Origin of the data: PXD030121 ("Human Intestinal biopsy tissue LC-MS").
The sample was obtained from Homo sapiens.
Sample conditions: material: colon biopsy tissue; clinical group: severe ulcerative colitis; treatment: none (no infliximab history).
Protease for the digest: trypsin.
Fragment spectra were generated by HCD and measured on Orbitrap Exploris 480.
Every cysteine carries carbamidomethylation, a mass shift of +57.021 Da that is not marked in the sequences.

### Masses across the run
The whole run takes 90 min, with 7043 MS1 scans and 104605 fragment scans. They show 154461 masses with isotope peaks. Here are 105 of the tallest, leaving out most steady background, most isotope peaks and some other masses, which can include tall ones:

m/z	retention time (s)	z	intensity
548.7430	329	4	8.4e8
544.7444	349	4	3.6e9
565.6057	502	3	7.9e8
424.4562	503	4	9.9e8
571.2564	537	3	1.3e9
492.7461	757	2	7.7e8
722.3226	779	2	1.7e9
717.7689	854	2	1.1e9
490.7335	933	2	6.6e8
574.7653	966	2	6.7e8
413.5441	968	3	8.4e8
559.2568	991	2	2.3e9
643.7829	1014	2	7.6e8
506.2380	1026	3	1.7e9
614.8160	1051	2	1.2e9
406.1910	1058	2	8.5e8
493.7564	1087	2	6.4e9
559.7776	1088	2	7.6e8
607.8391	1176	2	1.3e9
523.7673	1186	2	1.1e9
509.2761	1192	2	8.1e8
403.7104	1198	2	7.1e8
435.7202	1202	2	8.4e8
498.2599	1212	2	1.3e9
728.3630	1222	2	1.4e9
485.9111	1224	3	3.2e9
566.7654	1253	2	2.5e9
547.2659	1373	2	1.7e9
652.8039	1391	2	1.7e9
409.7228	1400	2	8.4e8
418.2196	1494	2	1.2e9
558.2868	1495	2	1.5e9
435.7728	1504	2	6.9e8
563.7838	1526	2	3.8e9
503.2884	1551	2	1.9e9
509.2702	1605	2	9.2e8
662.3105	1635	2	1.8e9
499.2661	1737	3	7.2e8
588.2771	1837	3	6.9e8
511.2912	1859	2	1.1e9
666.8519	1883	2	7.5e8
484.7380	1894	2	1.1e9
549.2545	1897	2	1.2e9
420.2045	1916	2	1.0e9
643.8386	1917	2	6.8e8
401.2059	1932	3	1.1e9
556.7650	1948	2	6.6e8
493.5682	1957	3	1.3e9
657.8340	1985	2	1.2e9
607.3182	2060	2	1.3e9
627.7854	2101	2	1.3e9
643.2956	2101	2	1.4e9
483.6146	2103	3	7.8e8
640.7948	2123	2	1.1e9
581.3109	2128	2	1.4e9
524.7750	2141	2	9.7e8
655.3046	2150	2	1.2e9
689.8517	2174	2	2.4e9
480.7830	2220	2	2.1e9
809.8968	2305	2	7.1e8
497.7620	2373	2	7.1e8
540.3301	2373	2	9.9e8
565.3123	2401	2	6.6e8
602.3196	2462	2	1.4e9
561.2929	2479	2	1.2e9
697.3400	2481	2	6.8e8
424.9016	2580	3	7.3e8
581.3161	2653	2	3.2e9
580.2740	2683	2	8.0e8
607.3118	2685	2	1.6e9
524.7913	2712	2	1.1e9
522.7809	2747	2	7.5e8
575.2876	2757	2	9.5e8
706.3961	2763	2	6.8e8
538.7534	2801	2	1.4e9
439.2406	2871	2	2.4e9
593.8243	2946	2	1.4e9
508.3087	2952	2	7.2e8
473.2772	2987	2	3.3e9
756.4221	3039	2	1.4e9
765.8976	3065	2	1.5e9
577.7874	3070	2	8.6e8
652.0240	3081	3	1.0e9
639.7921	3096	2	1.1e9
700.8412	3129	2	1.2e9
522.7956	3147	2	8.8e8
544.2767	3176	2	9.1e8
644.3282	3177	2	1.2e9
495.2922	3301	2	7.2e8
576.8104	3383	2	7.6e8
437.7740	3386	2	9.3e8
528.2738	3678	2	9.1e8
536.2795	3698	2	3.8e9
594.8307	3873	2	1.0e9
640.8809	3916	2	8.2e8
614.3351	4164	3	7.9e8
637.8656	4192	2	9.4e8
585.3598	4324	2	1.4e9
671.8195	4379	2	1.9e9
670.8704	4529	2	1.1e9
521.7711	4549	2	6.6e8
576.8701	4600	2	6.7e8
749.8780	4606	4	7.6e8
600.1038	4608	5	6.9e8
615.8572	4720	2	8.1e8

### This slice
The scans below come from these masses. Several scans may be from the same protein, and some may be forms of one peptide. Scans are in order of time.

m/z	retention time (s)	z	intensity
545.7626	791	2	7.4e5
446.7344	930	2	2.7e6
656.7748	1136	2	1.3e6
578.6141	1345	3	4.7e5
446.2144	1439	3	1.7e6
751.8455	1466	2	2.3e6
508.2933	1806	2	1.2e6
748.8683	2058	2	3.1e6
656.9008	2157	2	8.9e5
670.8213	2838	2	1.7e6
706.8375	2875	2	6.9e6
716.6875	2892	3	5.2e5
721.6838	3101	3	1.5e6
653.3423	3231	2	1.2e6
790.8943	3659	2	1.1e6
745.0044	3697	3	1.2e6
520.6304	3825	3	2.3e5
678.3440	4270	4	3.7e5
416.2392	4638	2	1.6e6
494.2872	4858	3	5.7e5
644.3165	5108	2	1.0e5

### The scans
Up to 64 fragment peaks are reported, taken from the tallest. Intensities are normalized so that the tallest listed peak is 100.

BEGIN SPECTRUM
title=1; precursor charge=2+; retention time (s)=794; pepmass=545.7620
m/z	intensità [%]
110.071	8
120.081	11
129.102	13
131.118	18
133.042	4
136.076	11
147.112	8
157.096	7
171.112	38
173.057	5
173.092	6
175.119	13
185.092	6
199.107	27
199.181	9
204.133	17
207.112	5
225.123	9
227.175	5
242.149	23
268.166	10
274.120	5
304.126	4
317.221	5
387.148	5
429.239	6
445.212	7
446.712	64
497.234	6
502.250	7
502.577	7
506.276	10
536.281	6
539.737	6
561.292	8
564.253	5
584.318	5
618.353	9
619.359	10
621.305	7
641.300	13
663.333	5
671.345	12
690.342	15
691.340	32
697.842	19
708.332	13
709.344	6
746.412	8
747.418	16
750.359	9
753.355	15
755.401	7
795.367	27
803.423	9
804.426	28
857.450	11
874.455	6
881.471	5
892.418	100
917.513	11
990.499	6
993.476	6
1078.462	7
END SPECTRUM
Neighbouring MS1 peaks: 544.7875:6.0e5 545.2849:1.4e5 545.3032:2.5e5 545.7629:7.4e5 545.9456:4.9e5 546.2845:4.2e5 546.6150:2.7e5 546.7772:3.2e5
Marked peaks:
892.418 y8
446.712 y8^2
171.112 a2
795.367 y7
199.107 b2
175.119 y1
708.332 y6
268.166 a3
506.276 y4
621.305 y5
993.476 y9
497.234 y9^2
387.148 internal PSSD
Putative IDs:
1. PTPSSDMTVR, probability 99%
Protein: Arf-GAP with SH3 domain, ANK repeat and PH domain-containing protein 1 (ASAP1, Q9ULH1)

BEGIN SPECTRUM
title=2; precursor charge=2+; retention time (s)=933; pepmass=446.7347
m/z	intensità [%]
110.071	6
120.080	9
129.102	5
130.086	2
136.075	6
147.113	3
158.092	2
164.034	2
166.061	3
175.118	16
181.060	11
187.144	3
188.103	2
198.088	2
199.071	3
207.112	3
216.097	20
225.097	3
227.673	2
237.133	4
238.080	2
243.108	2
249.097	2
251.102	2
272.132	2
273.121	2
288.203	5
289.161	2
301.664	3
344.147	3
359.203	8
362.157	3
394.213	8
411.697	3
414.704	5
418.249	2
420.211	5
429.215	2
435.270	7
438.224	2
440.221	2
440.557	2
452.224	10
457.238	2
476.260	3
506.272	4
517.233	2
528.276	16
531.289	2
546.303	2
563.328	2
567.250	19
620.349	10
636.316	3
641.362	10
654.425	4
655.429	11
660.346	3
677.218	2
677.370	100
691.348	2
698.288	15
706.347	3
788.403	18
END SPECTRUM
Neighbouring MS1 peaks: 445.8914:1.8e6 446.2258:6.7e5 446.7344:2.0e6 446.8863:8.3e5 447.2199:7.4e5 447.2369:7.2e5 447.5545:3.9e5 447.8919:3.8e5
Marked peaks:
677.370 y6
216.097 b2
788.403 y7-17
175.118 y1
620.349 y5
120.080 imm. F
435.270 y3
288.203 y2
660.346 y6-17
199.071 b2-17
188.103 a2
563.328 y4
243.108 internal QGG
438.224 prec-17^2
273.121 b3
546.303 y4-17
198.088 b2-18
158.092 y1-17
Putative IDs:
1. SQGGQFLR, probability 99%
Protein: Palmitoyl-protein thioesterase 1 (PPT1, P50897)

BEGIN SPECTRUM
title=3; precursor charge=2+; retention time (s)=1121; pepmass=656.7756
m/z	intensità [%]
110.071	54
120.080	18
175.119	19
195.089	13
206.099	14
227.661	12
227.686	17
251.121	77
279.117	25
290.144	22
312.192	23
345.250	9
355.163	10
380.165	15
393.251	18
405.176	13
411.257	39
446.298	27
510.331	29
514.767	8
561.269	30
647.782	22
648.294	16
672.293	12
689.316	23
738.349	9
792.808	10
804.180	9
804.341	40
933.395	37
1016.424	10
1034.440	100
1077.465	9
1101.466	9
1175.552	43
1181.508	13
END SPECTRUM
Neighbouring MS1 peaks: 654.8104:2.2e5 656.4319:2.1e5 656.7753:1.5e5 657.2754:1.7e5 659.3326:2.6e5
Marked peaks:
1034.440 y9
251.121 a2
804.341 y7
933.395 y8
561.269 y5
279.117 b2
689.316 y6
647.782 prec-18^2
290.144 y2
175.119 y1
120.080 imm. F
380.165 b3
1181.508 y10
405.176 y3
672.293 y6-17
1016.424 y9-18
Putative IDs:
1. MFTEDQGVDDR, probability 99%
Protein: Nuclear autoantigen Sp-100 (SP100, P23497)

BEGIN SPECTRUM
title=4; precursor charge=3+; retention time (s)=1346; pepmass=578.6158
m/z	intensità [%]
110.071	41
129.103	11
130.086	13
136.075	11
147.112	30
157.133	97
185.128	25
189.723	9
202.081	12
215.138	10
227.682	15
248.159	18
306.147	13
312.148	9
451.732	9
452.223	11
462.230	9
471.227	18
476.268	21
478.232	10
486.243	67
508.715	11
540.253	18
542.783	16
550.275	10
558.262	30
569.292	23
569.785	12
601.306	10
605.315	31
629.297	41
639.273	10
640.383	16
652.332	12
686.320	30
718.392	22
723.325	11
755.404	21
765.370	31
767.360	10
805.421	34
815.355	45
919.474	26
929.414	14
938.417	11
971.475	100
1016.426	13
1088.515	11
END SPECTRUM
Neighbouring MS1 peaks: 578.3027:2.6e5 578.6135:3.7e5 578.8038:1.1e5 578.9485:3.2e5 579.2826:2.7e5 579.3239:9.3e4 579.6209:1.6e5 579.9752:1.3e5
Marked peaks:
815.355 b8
629.297 b6
805.421 y7
605.315 y5
147.112 y1
558.262 b5
686.320 b7
919.474 y8
718.392 y6
476.268 y4
540.253 b5-18
248.159 y2
471.227 b4
929.414 b9
306.147 b6-18^2
1016.426 b10
130.086 y1-17
202.081 internal NS
508.715 b10^2
1088.515 y10-17
129.103 y1-18
215.138 internal LT
451.732 y8-17^2
Putative IDs:
1. RGEQSAGENSLEDLTK, probability 99%
Protein: Arf-GAP with SH3 domain, ANK repeat and PH domain-containing protein 1 (ASAP1, Q9ULH1)

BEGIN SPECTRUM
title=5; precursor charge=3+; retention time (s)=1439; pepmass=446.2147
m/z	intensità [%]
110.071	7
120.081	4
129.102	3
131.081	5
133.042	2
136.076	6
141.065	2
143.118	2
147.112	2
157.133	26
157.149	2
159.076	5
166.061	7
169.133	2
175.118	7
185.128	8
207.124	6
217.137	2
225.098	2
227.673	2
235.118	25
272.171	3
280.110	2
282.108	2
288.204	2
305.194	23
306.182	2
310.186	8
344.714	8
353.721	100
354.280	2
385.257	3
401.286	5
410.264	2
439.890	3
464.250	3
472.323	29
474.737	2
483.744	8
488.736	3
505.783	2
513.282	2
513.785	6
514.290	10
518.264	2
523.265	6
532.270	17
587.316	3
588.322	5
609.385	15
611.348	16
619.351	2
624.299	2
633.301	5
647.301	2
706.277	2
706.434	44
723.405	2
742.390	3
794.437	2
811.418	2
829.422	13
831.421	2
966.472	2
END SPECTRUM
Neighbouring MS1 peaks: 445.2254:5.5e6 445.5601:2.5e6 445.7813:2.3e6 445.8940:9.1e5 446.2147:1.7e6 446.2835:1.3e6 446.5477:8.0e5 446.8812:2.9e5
Marked peaks:
532.270 y9^2
611.348 y5
829.422 y7
483.744 y8^2
110.071 imm. H
175.118 y1
523.265 y9-18^2
159.076 b2
131.081 a2
633.301 y11^2
385.257 y3
742.390 y6
272.171 y2
306.182 y5^2
474.737 y8-18^2
141.065 b2-18
624.299 y11-18^2
811.418 y7-18
966.472 y8
Putative IDs:
1. ASDPHSMPELPR, probability 99%
Protein: Ras and Rab interactor 3 (RIN3, Q8TB24)

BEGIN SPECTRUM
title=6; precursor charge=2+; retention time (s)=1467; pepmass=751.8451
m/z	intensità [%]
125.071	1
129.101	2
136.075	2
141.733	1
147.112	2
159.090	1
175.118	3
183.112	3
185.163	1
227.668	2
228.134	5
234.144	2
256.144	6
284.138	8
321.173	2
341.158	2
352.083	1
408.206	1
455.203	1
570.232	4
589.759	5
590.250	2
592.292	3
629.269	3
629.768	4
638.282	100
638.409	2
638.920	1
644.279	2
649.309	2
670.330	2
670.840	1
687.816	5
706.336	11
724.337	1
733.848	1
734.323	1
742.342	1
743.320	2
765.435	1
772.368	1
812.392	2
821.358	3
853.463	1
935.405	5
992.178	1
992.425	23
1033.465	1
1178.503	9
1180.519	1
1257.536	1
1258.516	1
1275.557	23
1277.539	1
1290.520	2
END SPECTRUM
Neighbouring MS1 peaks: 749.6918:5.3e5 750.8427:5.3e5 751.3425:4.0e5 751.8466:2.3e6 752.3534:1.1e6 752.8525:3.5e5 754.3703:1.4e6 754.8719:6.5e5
Marked peaks:
638.282 y13^2
992.425 y11
1275.557 y13
706.336 y8
1178.503 y12
284.138 internal PW
256.144 internal PW-28
687.816 y14^2
589.759 y12^2
935.405 y10
228.134 b3
570.232 internal PWGND
629.768 y13-17^2
821.358 y9
592.292 y6
629.269 y13-18^2
649.309 y7
129.101 y1-18
321.173 y3
234.144 y2
147.112 y1
341.158 internal PWG
1258.516 y13-17
408.206 y4
159.090 imm. W
1257.536 y13-18
455.203 internal PWGN
Putative IDs:
1. GAVPWGNDGGPSSSSK, probability 99%
Protein: Arf-GAP with SH3 domain, ANK repeat and PH domain-containing protein 1 (ASAP1, Q9ULH1)

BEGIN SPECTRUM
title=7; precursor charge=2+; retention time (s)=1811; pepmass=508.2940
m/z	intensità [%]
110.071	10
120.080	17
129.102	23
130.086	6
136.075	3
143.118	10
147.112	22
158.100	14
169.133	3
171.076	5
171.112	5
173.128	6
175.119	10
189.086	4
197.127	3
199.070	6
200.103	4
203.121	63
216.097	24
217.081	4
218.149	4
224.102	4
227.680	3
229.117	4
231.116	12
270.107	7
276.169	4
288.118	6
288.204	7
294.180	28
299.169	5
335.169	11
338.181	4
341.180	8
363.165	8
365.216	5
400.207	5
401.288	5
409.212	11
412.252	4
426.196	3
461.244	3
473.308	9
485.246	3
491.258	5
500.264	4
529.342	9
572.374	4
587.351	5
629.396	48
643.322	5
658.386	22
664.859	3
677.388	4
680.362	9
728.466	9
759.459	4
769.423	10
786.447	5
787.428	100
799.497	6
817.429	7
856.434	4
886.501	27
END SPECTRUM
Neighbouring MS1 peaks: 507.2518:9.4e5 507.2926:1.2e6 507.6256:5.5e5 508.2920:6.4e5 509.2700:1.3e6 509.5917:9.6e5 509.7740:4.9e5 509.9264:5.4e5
Marked peaks:
629.396 y7
129.102 y1-18
147.112 y1
728.466 y8
473.308 y5
270.107 b3-18
288.118 b3
799.497 y9
130.086 y1-17
199.070 b2-18
189.086 a2
572.374 y6
218.149 y2
217.081 b2
426.196 b5-18
Putative IDs:
1. ESAVGVAALAK, probability 99%
Protein: Baculoviral IAP repeat-containing protein 1 (NAIP, Q13075)

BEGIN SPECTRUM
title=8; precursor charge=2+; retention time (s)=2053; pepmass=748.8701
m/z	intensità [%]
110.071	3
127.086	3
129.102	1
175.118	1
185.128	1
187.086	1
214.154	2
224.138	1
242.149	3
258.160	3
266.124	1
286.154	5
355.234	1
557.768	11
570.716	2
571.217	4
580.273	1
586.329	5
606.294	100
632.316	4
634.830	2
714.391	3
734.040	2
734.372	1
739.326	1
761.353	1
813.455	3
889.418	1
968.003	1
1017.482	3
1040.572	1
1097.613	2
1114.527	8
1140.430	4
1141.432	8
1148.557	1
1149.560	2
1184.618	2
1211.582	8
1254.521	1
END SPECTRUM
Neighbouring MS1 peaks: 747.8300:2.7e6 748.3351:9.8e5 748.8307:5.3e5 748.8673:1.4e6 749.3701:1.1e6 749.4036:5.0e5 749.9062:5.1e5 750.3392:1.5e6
Marked peaks:
606.294 y11^2
557.768 y10^2
1114.527 y10
1211.582 y11
286.154 b2
632.316 y5
1017.482 y9
258.160 a2
175.118 y1
580.273 internal PPGAQE
889.418 y7
761.353 y6
Putative IDs:
1. VWPPGAQEPCTVR, probability 99%
Protein: Nicotinate phosphoribosyltransferase (NAPRT, Q6XQN6)

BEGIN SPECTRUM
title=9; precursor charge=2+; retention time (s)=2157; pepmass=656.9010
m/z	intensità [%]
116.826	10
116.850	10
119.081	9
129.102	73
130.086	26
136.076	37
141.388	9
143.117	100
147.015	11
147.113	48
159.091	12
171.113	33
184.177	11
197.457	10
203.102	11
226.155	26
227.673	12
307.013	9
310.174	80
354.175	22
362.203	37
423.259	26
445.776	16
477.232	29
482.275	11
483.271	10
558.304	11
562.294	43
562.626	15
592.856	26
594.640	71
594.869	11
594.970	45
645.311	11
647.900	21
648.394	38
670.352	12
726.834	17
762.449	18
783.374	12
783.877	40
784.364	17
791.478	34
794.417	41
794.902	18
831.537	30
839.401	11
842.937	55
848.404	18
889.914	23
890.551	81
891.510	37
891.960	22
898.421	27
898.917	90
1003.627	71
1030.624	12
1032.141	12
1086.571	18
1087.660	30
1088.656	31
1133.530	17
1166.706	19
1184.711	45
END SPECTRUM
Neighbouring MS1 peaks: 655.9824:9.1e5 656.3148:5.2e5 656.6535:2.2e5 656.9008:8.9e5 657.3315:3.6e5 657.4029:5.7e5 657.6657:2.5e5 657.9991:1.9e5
Marked peaks:
890.551 b9
310.174 y2
129.102 y1-18
1003.627 b10
147.113 y1
1184.711 y11
562.294 b6-17
648.394 prec-17^2
136.076 imm. Y
791.478 b8
1088.656 y10 iso1
831.537 y7
1087.660 y10
423.259 y3
592.856 y11^2
226.155 b2
130.086 y1-17
354.175 internal PGQA
647.900 prec-18^2
1166.706 b11
445.776 b9^2
1030.624 y9
482.275 b5
Putative IDs:
1. KPGQAPVLVIYK, probability 99%
Protein: Immunoglobulin lambda variable 3-27 (IGLV3-27, P01718) (or a close relative)

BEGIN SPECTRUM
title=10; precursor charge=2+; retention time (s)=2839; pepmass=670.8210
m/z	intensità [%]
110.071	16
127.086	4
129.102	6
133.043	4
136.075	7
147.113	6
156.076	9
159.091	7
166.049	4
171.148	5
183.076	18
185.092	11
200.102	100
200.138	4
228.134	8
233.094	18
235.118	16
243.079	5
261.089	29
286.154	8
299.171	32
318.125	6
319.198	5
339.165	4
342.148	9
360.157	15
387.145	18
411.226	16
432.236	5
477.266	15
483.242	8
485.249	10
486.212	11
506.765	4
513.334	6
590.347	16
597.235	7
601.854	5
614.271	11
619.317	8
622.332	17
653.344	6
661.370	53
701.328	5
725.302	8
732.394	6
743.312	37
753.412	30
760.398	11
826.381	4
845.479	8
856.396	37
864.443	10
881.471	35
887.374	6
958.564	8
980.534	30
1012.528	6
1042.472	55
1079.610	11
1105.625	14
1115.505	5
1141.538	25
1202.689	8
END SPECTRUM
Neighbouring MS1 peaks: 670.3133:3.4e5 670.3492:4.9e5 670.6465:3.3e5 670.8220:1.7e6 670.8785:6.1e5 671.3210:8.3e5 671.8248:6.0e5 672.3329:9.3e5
Marked peaks:
200.102 b2
1042.472 y8
856.396 y7
743.312 y6
299.171 b3
1141.538 y9
387.145 y3
183.076 b2-17
110.071 imm. H
614.271 y5
486.212 y4
485.249 b4
156.076 y1
286.154 internal VW
228.134 internal QV
725.302 y6-18
159.091 imm. W
133.043 imm. C(cam)
200.138 internal QV-28
Putative IDs:
1. AQVWLEQVCAH, probability 99%
Protein: Nicotinate phosphoribosyltransferase (NAPRT, Q6XQN6)

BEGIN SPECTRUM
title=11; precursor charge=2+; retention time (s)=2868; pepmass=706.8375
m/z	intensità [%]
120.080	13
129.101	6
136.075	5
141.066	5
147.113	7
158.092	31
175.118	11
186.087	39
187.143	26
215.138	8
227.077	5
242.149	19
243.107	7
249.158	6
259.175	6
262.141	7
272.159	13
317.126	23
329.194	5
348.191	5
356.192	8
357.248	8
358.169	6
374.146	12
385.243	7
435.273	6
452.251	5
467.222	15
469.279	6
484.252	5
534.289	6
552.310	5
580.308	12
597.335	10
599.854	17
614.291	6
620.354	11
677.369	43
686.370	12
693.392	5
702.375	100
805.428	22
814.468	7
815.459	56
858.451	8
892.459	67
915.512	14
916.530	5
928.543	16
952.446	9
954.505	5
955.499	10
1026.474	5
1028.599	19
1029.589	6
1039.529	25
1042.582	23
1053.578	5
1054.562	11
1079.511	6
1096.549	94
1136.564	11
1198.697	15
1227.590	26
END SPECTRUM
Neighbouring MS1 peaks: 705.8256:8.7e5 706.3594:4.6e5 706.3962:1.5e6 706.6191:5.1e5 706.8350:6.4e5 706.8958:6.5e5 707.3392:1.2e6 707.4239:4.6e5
Compared with scan 2, this peptide measures about 520.21 Da heavier. The peaks in common include that scan's y1, y3, y5 and y6.
Marked peaks:
1096.549 y10
892.459 y8
677.369 y6
186.087 b2
158.092 a2
1227.590 y11
1039.529 y9
317.126 b3
805.428 y7
120.080 imm. F
374.146 b4
175.118 y1
620.354 y5
243.107 internal QGG
435.273 y3
Putative IDs:
1. NAMGFSQGGQFLR, probability 99%
Protein: Palmitoyl-protein thioesterase 1 (PPT1, P50897)

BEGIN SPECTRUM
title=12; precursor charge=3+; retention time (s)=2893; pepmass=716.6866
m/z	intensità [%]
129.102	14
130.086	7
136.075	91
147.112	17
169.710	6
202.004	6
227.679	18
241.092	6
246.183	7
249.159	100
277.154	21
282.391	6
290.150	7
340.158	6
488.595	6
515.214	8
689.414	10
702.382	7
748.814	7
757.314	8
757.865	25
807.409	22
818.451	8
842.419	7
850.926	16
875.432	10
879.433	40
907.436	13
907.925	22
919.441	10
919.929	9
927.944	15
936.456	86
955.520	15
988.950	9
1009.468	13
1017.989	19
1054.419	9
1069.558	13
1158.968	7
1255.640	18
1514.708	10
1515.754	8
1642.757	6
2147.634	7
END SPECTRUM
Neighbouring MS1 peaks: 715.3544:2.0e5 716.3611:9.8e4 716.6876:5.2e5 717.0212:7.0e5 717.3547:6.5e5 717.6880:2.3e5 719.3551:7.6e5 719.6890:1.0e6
Marked peaks:
249.159 a2
136.075 imm. Y
936.456 y16^2
879.433 y15^2
757.865 y12^2
807.409 y13^2
277.154 b2
1017.989 y17^2
1255.640 y10
147.112 y1
850.926 y14^2
927.944 y16-17^2
955.520 y8
129.102 y1-18
1009.468 y17-17^2
1069.558 y9
689.414 y6
818.451 y7
246.183 y2
130.086 y1-17
842.419 y14-17^2
Putative IDs:
1. LYNGSVCVWNHETQTLVK, probability 99%
Protein: Coatomer subunit beta' (COPB2, P35606)

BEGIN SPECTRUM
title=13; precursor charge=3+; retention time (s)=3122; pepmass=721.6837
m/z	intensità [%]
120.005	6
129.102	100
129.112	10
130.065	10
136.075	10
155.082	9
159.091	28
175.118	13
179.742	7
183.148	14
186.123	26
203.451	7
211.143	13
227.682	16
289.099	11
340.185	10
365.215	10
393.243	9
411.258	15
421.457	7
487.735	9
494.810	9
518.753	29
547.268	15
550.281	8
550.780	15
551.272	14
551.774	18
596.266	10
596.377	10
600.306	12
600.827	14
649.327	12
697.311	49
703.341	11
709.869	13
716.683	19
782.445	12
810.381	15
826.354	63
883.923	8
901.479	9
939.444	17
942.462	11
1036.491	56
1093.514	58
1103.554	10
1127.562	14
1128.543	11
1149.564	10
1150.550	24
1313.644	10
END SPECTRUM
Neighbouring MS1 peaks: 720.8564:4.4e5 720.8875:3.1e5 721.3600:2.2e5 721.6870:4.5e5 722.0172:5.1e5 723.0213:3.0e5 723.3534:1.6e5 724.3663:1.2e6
Marked peaks:
826.354 y6
1093.514 y9
1036.491 y8
697.311 y5
518.753 y8^2
159.091 imm. W
186.123 b2
939.444 y7
547.268 y9^2
411.258 internal PVTL
183.148 internal PL-28
1127.562 b10
211.143 internal PL
175.118 y1
782.445 b7
136.075 imm. Y
596.377 b6
340.185 internal PLE
365.215 b4-17
596.266 y4
129.112 imm. R
155.082 internal GP
Putative IDs:
1. GKPVTLWCQGPLETEEYR, probability 99%
Protein: Leukocyte immunoglobulin-like receptor subfamily B member 5 (LILRB5, O75023)

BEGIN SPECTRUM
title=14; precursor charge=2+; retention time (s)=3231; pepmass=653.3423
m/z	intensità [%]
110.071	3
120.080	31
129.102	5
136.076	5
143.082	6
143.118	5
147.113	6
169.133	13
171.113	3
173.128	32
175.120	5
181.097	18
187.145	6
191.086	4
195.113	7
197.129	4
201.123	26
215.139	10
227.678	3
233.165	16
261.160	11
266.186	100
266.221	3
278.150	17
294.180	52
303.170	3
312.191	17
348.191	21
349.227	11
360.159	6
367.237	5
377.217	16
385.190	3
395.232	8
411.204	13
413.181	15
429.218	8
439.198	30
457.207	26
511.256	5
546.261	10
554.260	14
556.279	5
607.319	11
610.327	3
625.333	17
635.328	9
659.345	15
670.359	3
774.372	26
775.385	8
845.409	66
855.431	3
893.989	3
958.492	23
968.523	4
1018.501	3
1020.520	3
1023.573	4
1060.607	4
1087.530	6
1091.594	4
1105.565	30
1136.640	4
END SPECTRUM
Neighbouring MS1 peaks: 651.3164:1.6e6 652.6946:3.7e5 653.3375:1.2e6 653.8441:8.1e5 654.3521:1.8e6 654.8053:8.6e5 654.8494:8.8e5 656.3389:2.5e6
Marked peaks:
845.409 y7
173.128 a2
120.080 imm. F
1105.565 y9
774.372 y6
201.123 b2
958.492 y8
348.191 b3
659.345 y5
546.261 y4
175.120 y1
Putative IDs:
1. SIFLADINQER, probability 99%
Protein: Palmitoyl-protein thioesterase 1 (PPT1, P50897)

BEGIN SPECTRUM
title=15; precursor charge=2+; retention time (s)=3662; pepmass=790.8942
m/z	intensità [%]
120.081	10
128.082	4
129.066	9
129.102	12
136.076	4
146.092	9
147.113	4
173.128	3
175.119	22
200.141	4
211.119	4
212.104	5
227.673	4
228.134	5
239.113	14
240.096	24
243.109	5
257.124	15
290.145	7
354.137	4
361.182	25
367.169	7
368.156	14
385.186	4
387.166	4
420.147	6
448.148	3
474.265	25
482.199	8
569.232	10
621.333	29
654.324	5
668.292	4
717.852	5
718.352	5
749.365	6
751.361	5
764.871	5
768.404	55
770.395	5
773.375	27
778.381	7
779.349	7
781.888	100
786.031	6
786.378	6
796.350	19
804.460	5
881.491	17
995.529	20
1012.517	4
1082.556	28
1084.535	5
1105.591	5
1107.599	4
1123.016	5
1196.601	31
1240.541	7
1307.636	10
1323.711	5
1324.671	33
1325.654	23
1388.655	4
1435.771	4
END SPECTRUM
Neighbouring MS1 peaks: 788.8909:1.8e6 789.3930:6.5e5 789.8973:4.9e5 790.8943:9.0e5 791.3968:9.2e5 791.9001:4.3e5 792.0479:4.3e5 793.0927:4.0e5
Marked peaks:
781.888 prec-18^2
768.404 y6
1324.671 y11
1196.601 y10
621.333 y5
1082.556 y9
474.265 y4
361.182 y3
240.096 b2-17
175.119 y1
995.529 y8
796.350 b7-17
881.491 y7
257.124 b2
239.113 b2-18
368.156 b3-17
120.081 imm. F
1307.636 y11-17
569.232 b5-17
482.199 b4-17
290.145 y2
367.169 b3-18
718.352 y12-17^2
228.134 internal NI
654.324 y11-17^2
243.109 internal QN
717.852 y12-18^2
385.186 b3
200.141 internal NI-28
1388.655 b12-18
Putative IDs:
1. QQQNSNIFFLADR, probability 99%
Protein: ASNSD1 upstream open reading frame protein (ASDURF, L0R819)

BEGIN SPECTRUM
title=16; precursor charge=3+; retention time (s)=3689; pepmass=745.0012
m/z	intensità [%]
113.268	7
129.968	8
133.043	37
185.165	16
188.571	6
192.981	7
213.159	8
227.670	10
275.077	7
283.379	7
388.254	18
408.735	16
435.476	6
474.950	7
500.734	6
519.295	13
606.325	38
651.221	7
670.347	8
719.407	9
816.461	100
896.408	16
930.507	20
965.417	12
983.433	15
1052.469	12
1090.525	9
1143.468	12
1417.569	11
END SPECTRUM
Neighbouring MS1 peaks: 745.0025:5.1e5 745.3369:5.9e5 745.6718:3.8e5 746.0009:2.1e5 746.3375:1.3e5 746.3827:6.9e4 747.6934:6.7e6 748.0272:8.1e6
Marked peaks:
816.461 y8
606.325 y6
133.043 imm. C(cam)
930.507 y9
388.254 y4
185.165 a2
408.735 y8^2
896.408 b8
983.433 b9
519.295 y5
965.417 b9-18
1143.468 b10
719.407 y7
1090.525 y10
213.159 b2
275.077 internal CN
Putative IDs:
1. VIWHGMGDSCCNPLSMGAIK, probability 99%
Protein: Palmitoyl-protein thioesterase 1 (PPT1, P50897)

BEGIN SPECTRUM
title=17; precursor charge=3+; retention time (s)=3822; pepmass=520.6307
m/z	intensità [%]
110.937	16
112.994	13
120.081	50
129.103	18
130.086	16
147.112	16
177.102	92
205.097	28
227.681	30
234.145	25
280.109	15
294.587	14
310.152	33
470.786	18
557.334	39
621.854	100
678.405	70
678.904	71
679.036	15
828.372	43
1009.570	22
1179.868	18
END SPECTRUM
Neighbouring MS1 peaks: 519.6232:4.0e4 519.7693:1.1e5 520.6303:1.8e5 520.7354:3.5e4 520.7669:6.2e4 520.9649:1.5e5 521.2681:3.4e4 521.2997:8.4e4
Marked peaks:
621.854 y11^2
177.102 a2
678.904 y12^2 iso1
678.405 y12^2
120.081 imm. F
557.334 y10^2
205.097 b2
234.145 y2
129.103 y1-18
147.112 y1
130.086 y1-17
Putative IDs:
1. GFIESIRPALELSK, probability 90%
Protein: Baculoviral IAP repeat-containing protein 1 (NAIP, Q13075)

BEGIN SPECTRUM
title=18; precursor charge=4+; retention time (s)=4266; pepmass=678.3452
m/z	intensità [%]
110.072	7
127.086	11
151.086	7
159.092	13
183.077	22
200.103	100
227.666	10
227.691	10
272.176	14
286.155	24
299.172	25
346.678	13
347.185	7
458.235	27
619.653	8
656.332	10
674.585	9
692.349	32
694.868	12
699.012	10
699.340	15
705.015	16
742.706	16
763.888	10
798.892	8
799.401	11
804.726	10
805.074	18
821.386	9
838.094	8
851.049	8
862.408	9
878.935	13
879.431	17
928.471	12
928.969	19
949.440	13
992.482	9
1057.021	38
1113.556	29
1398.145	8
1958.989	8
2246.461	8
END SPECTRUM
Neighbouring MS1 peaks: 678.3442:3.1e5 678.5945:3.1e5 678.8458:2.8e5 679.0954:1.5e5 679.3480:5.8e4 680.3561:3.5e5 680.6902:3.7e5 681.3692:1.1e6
Marked peaks:
200.103 b2
1057.021 y19^2
692.349 y6
1113.556 y20^2
458.235 y4
299.172 b3
286.155 y2-18
183.077 b2-17
928.969 y17^2 iso1
879.431 y16^2 iso1
742.706 y20^3
705.015 y19^3
878.935 y16^2
346.678 y6^2
159.092 imm. W
949.440 y8
928.471 y17^2
694.868 y13^2
804.726 y21^3
821.386 y7
992.482 y18^2
110.072 imm. H
Putative IDs:
1. AQVWLEQVCAHLGLGVQEPHPGER, probability 99%
Protein: Nicotinate phosphoribosyltransferase (NAPRT, Q6XQN6)

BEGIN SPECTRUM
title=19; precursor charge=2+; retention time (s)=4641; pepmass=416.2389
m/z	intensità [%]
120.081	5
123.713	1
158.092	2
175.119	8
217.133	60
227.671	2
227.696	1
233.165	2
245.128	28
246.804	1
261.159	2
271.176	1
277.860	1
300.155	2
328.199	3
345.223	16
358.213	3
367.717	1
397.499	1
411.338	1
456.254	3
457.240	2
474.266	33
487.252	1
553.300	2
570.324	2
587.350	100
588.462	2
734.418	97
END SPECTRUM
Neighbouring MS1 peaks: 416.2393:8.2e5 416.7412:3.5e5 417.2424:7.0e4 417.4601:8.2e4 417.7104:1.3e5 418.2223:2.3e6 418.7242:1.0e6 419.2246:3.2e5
Marked peaks:
587.350 y5
734.418 y6
217.133 a2
474.266 y4
245.128 b2
345.223 y3
175.119 y1
120.081 imm. F
358.213 b3
328.199 y3-17
456.254 y4-18
233.165 internal FL-28
457.240 y4-17
158.092 y1-17
261.159 internal FL
570.324 y5-17
300.155 internal LEG
271.176 y2-17
367.717 y6^2
487.252 b4
Putative IDs:
1. PFLEGLR, probability 99%
Protein: Nuclear autoantigen Sp-100 (SP100, P23497) (or a close relative)

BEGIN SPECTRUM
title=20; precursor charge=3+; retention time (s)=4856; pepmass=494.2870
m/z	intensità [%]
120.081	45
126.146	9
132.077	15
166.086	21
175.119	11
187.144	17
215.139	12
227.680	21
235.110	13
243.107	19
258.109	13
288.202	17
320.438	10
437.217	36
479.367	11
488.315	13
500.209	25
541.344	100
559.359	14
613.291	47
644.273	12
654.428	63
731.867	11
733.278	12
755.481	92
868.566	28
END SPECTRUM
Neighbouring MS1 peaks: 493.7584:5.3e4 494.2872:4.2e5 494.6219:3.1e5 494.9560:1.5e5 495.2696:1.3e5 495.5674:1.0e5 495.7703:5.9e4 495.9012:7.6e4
Marked peaks: nothing assigned
Putative IDs: no peptide assigned

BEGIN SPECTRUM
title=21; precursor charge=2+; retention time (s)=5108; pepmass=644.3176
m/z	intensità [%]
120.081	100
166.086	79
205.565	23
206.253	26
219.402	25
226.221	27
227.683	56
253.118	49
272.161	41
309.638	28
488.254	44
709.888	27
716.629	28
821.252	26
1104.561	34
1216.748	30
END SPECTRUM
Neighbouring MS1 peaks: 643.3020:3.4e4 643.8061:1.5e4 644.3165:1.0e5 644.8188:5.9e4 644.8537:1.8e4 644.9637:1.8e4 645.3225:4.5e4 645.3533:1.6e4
Marked peaks:
120.081 imm. F
166.086 y1
253.118 y2
488.254 internal PGSFV
272.161 b3
Putative IDs:
1. TGLFPGSFVESF, probability 90%
Protein: E3 ubiquitin-protein ligase SH3RF3 (SH3RF3, Q8TEJ3)

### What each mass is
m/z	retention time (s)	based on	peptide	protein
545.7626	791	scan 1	PTPSSDMTVR	ASAP1
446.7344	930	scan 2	SQGGQFLR	PPT1
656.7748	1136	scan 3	MFTEDQGVDDR	SP100
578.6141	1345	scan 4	RGEQSAGENSLEDLTK	ASAP1
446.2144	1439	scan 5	ASDPHSMPELPR	RIN3
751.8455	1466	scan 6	GAVPWGNDGGPSSSSK	ASAP1
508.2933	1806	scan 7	ESAVGVAALAK	NAIP
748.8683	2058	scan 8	VWPPGAQEPCTVR	NAPRT
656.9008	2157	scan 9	KPGQAPVLVIYK	IGLV3-27 (or a close relative)
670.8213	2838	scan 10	AQVWLEQVCAH	NAPRT
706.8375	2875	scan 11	NAMGFSQGGQFLR	PPT1
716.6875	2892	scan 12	LYNGSVCVWNHETQTLVK	COPB2
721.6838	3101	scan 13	GKPVTLWCQGPLETEEYR	LILRB5
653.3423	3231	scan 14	SIFLADINQER	PPT1
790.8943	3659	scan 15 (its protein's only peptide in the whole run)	QQQNSNIFFLADR	ASDURF (rests on one peptide)
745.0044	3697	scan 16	VIWHGMGDSCCNPLSMGAIK	PPT1
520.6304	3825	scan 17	GFIESIRPALELSK	NAIP
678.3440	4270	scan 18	AQVWLEQVCAHLGLGVQEPHPGER	NAPRT
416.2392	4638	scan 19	PFLEGLR	SP100 (or a close relative)
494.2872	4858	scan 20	unassigned	-
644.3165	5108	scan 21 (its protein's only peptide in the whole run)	TGLFPGSFVESF	SH3RF3 (rests on one peptide)

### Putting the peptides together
- Scans 1, 4 and 6: 3 peptides of Arf-GAP with SH3 domain, ANK repeat and PH domain-containing protein 1 (ASAP1, Q9ULH1). These scans cover residues 424-439, 530-539 and 853-868 of its 1129 residues.
- Scans 2, 11, 14 and 16: 4 peptides of Palmitoyl-protein thioesterase 1 (PPT1, P50897). These scans cover residues 36-55, 110-122 and 199-209 of its 306 residues.
- Scans 3 and 19: 2 peptides of Nuclear autoantigen Sp-100 (SP100, P23497). These scans cover residues 37-47 and 73-79 of its 879 residues. 1 of the peptides could also come from a close relative.
- Scans 7 and 17: 2 peptides of Baculoviral IAP repeat-containing protein 1 (NAIP, Q13075). These scans cover residues 291-301 and 1039-1052 of its 1403 residues.
- Scans 8, 10 and 18: 3 peptides of Nicotinate phosphoribosyltransferase (NAPRT, Q6XQN6). These scans cover residues 246-269 and 454-466 of its 538 residues.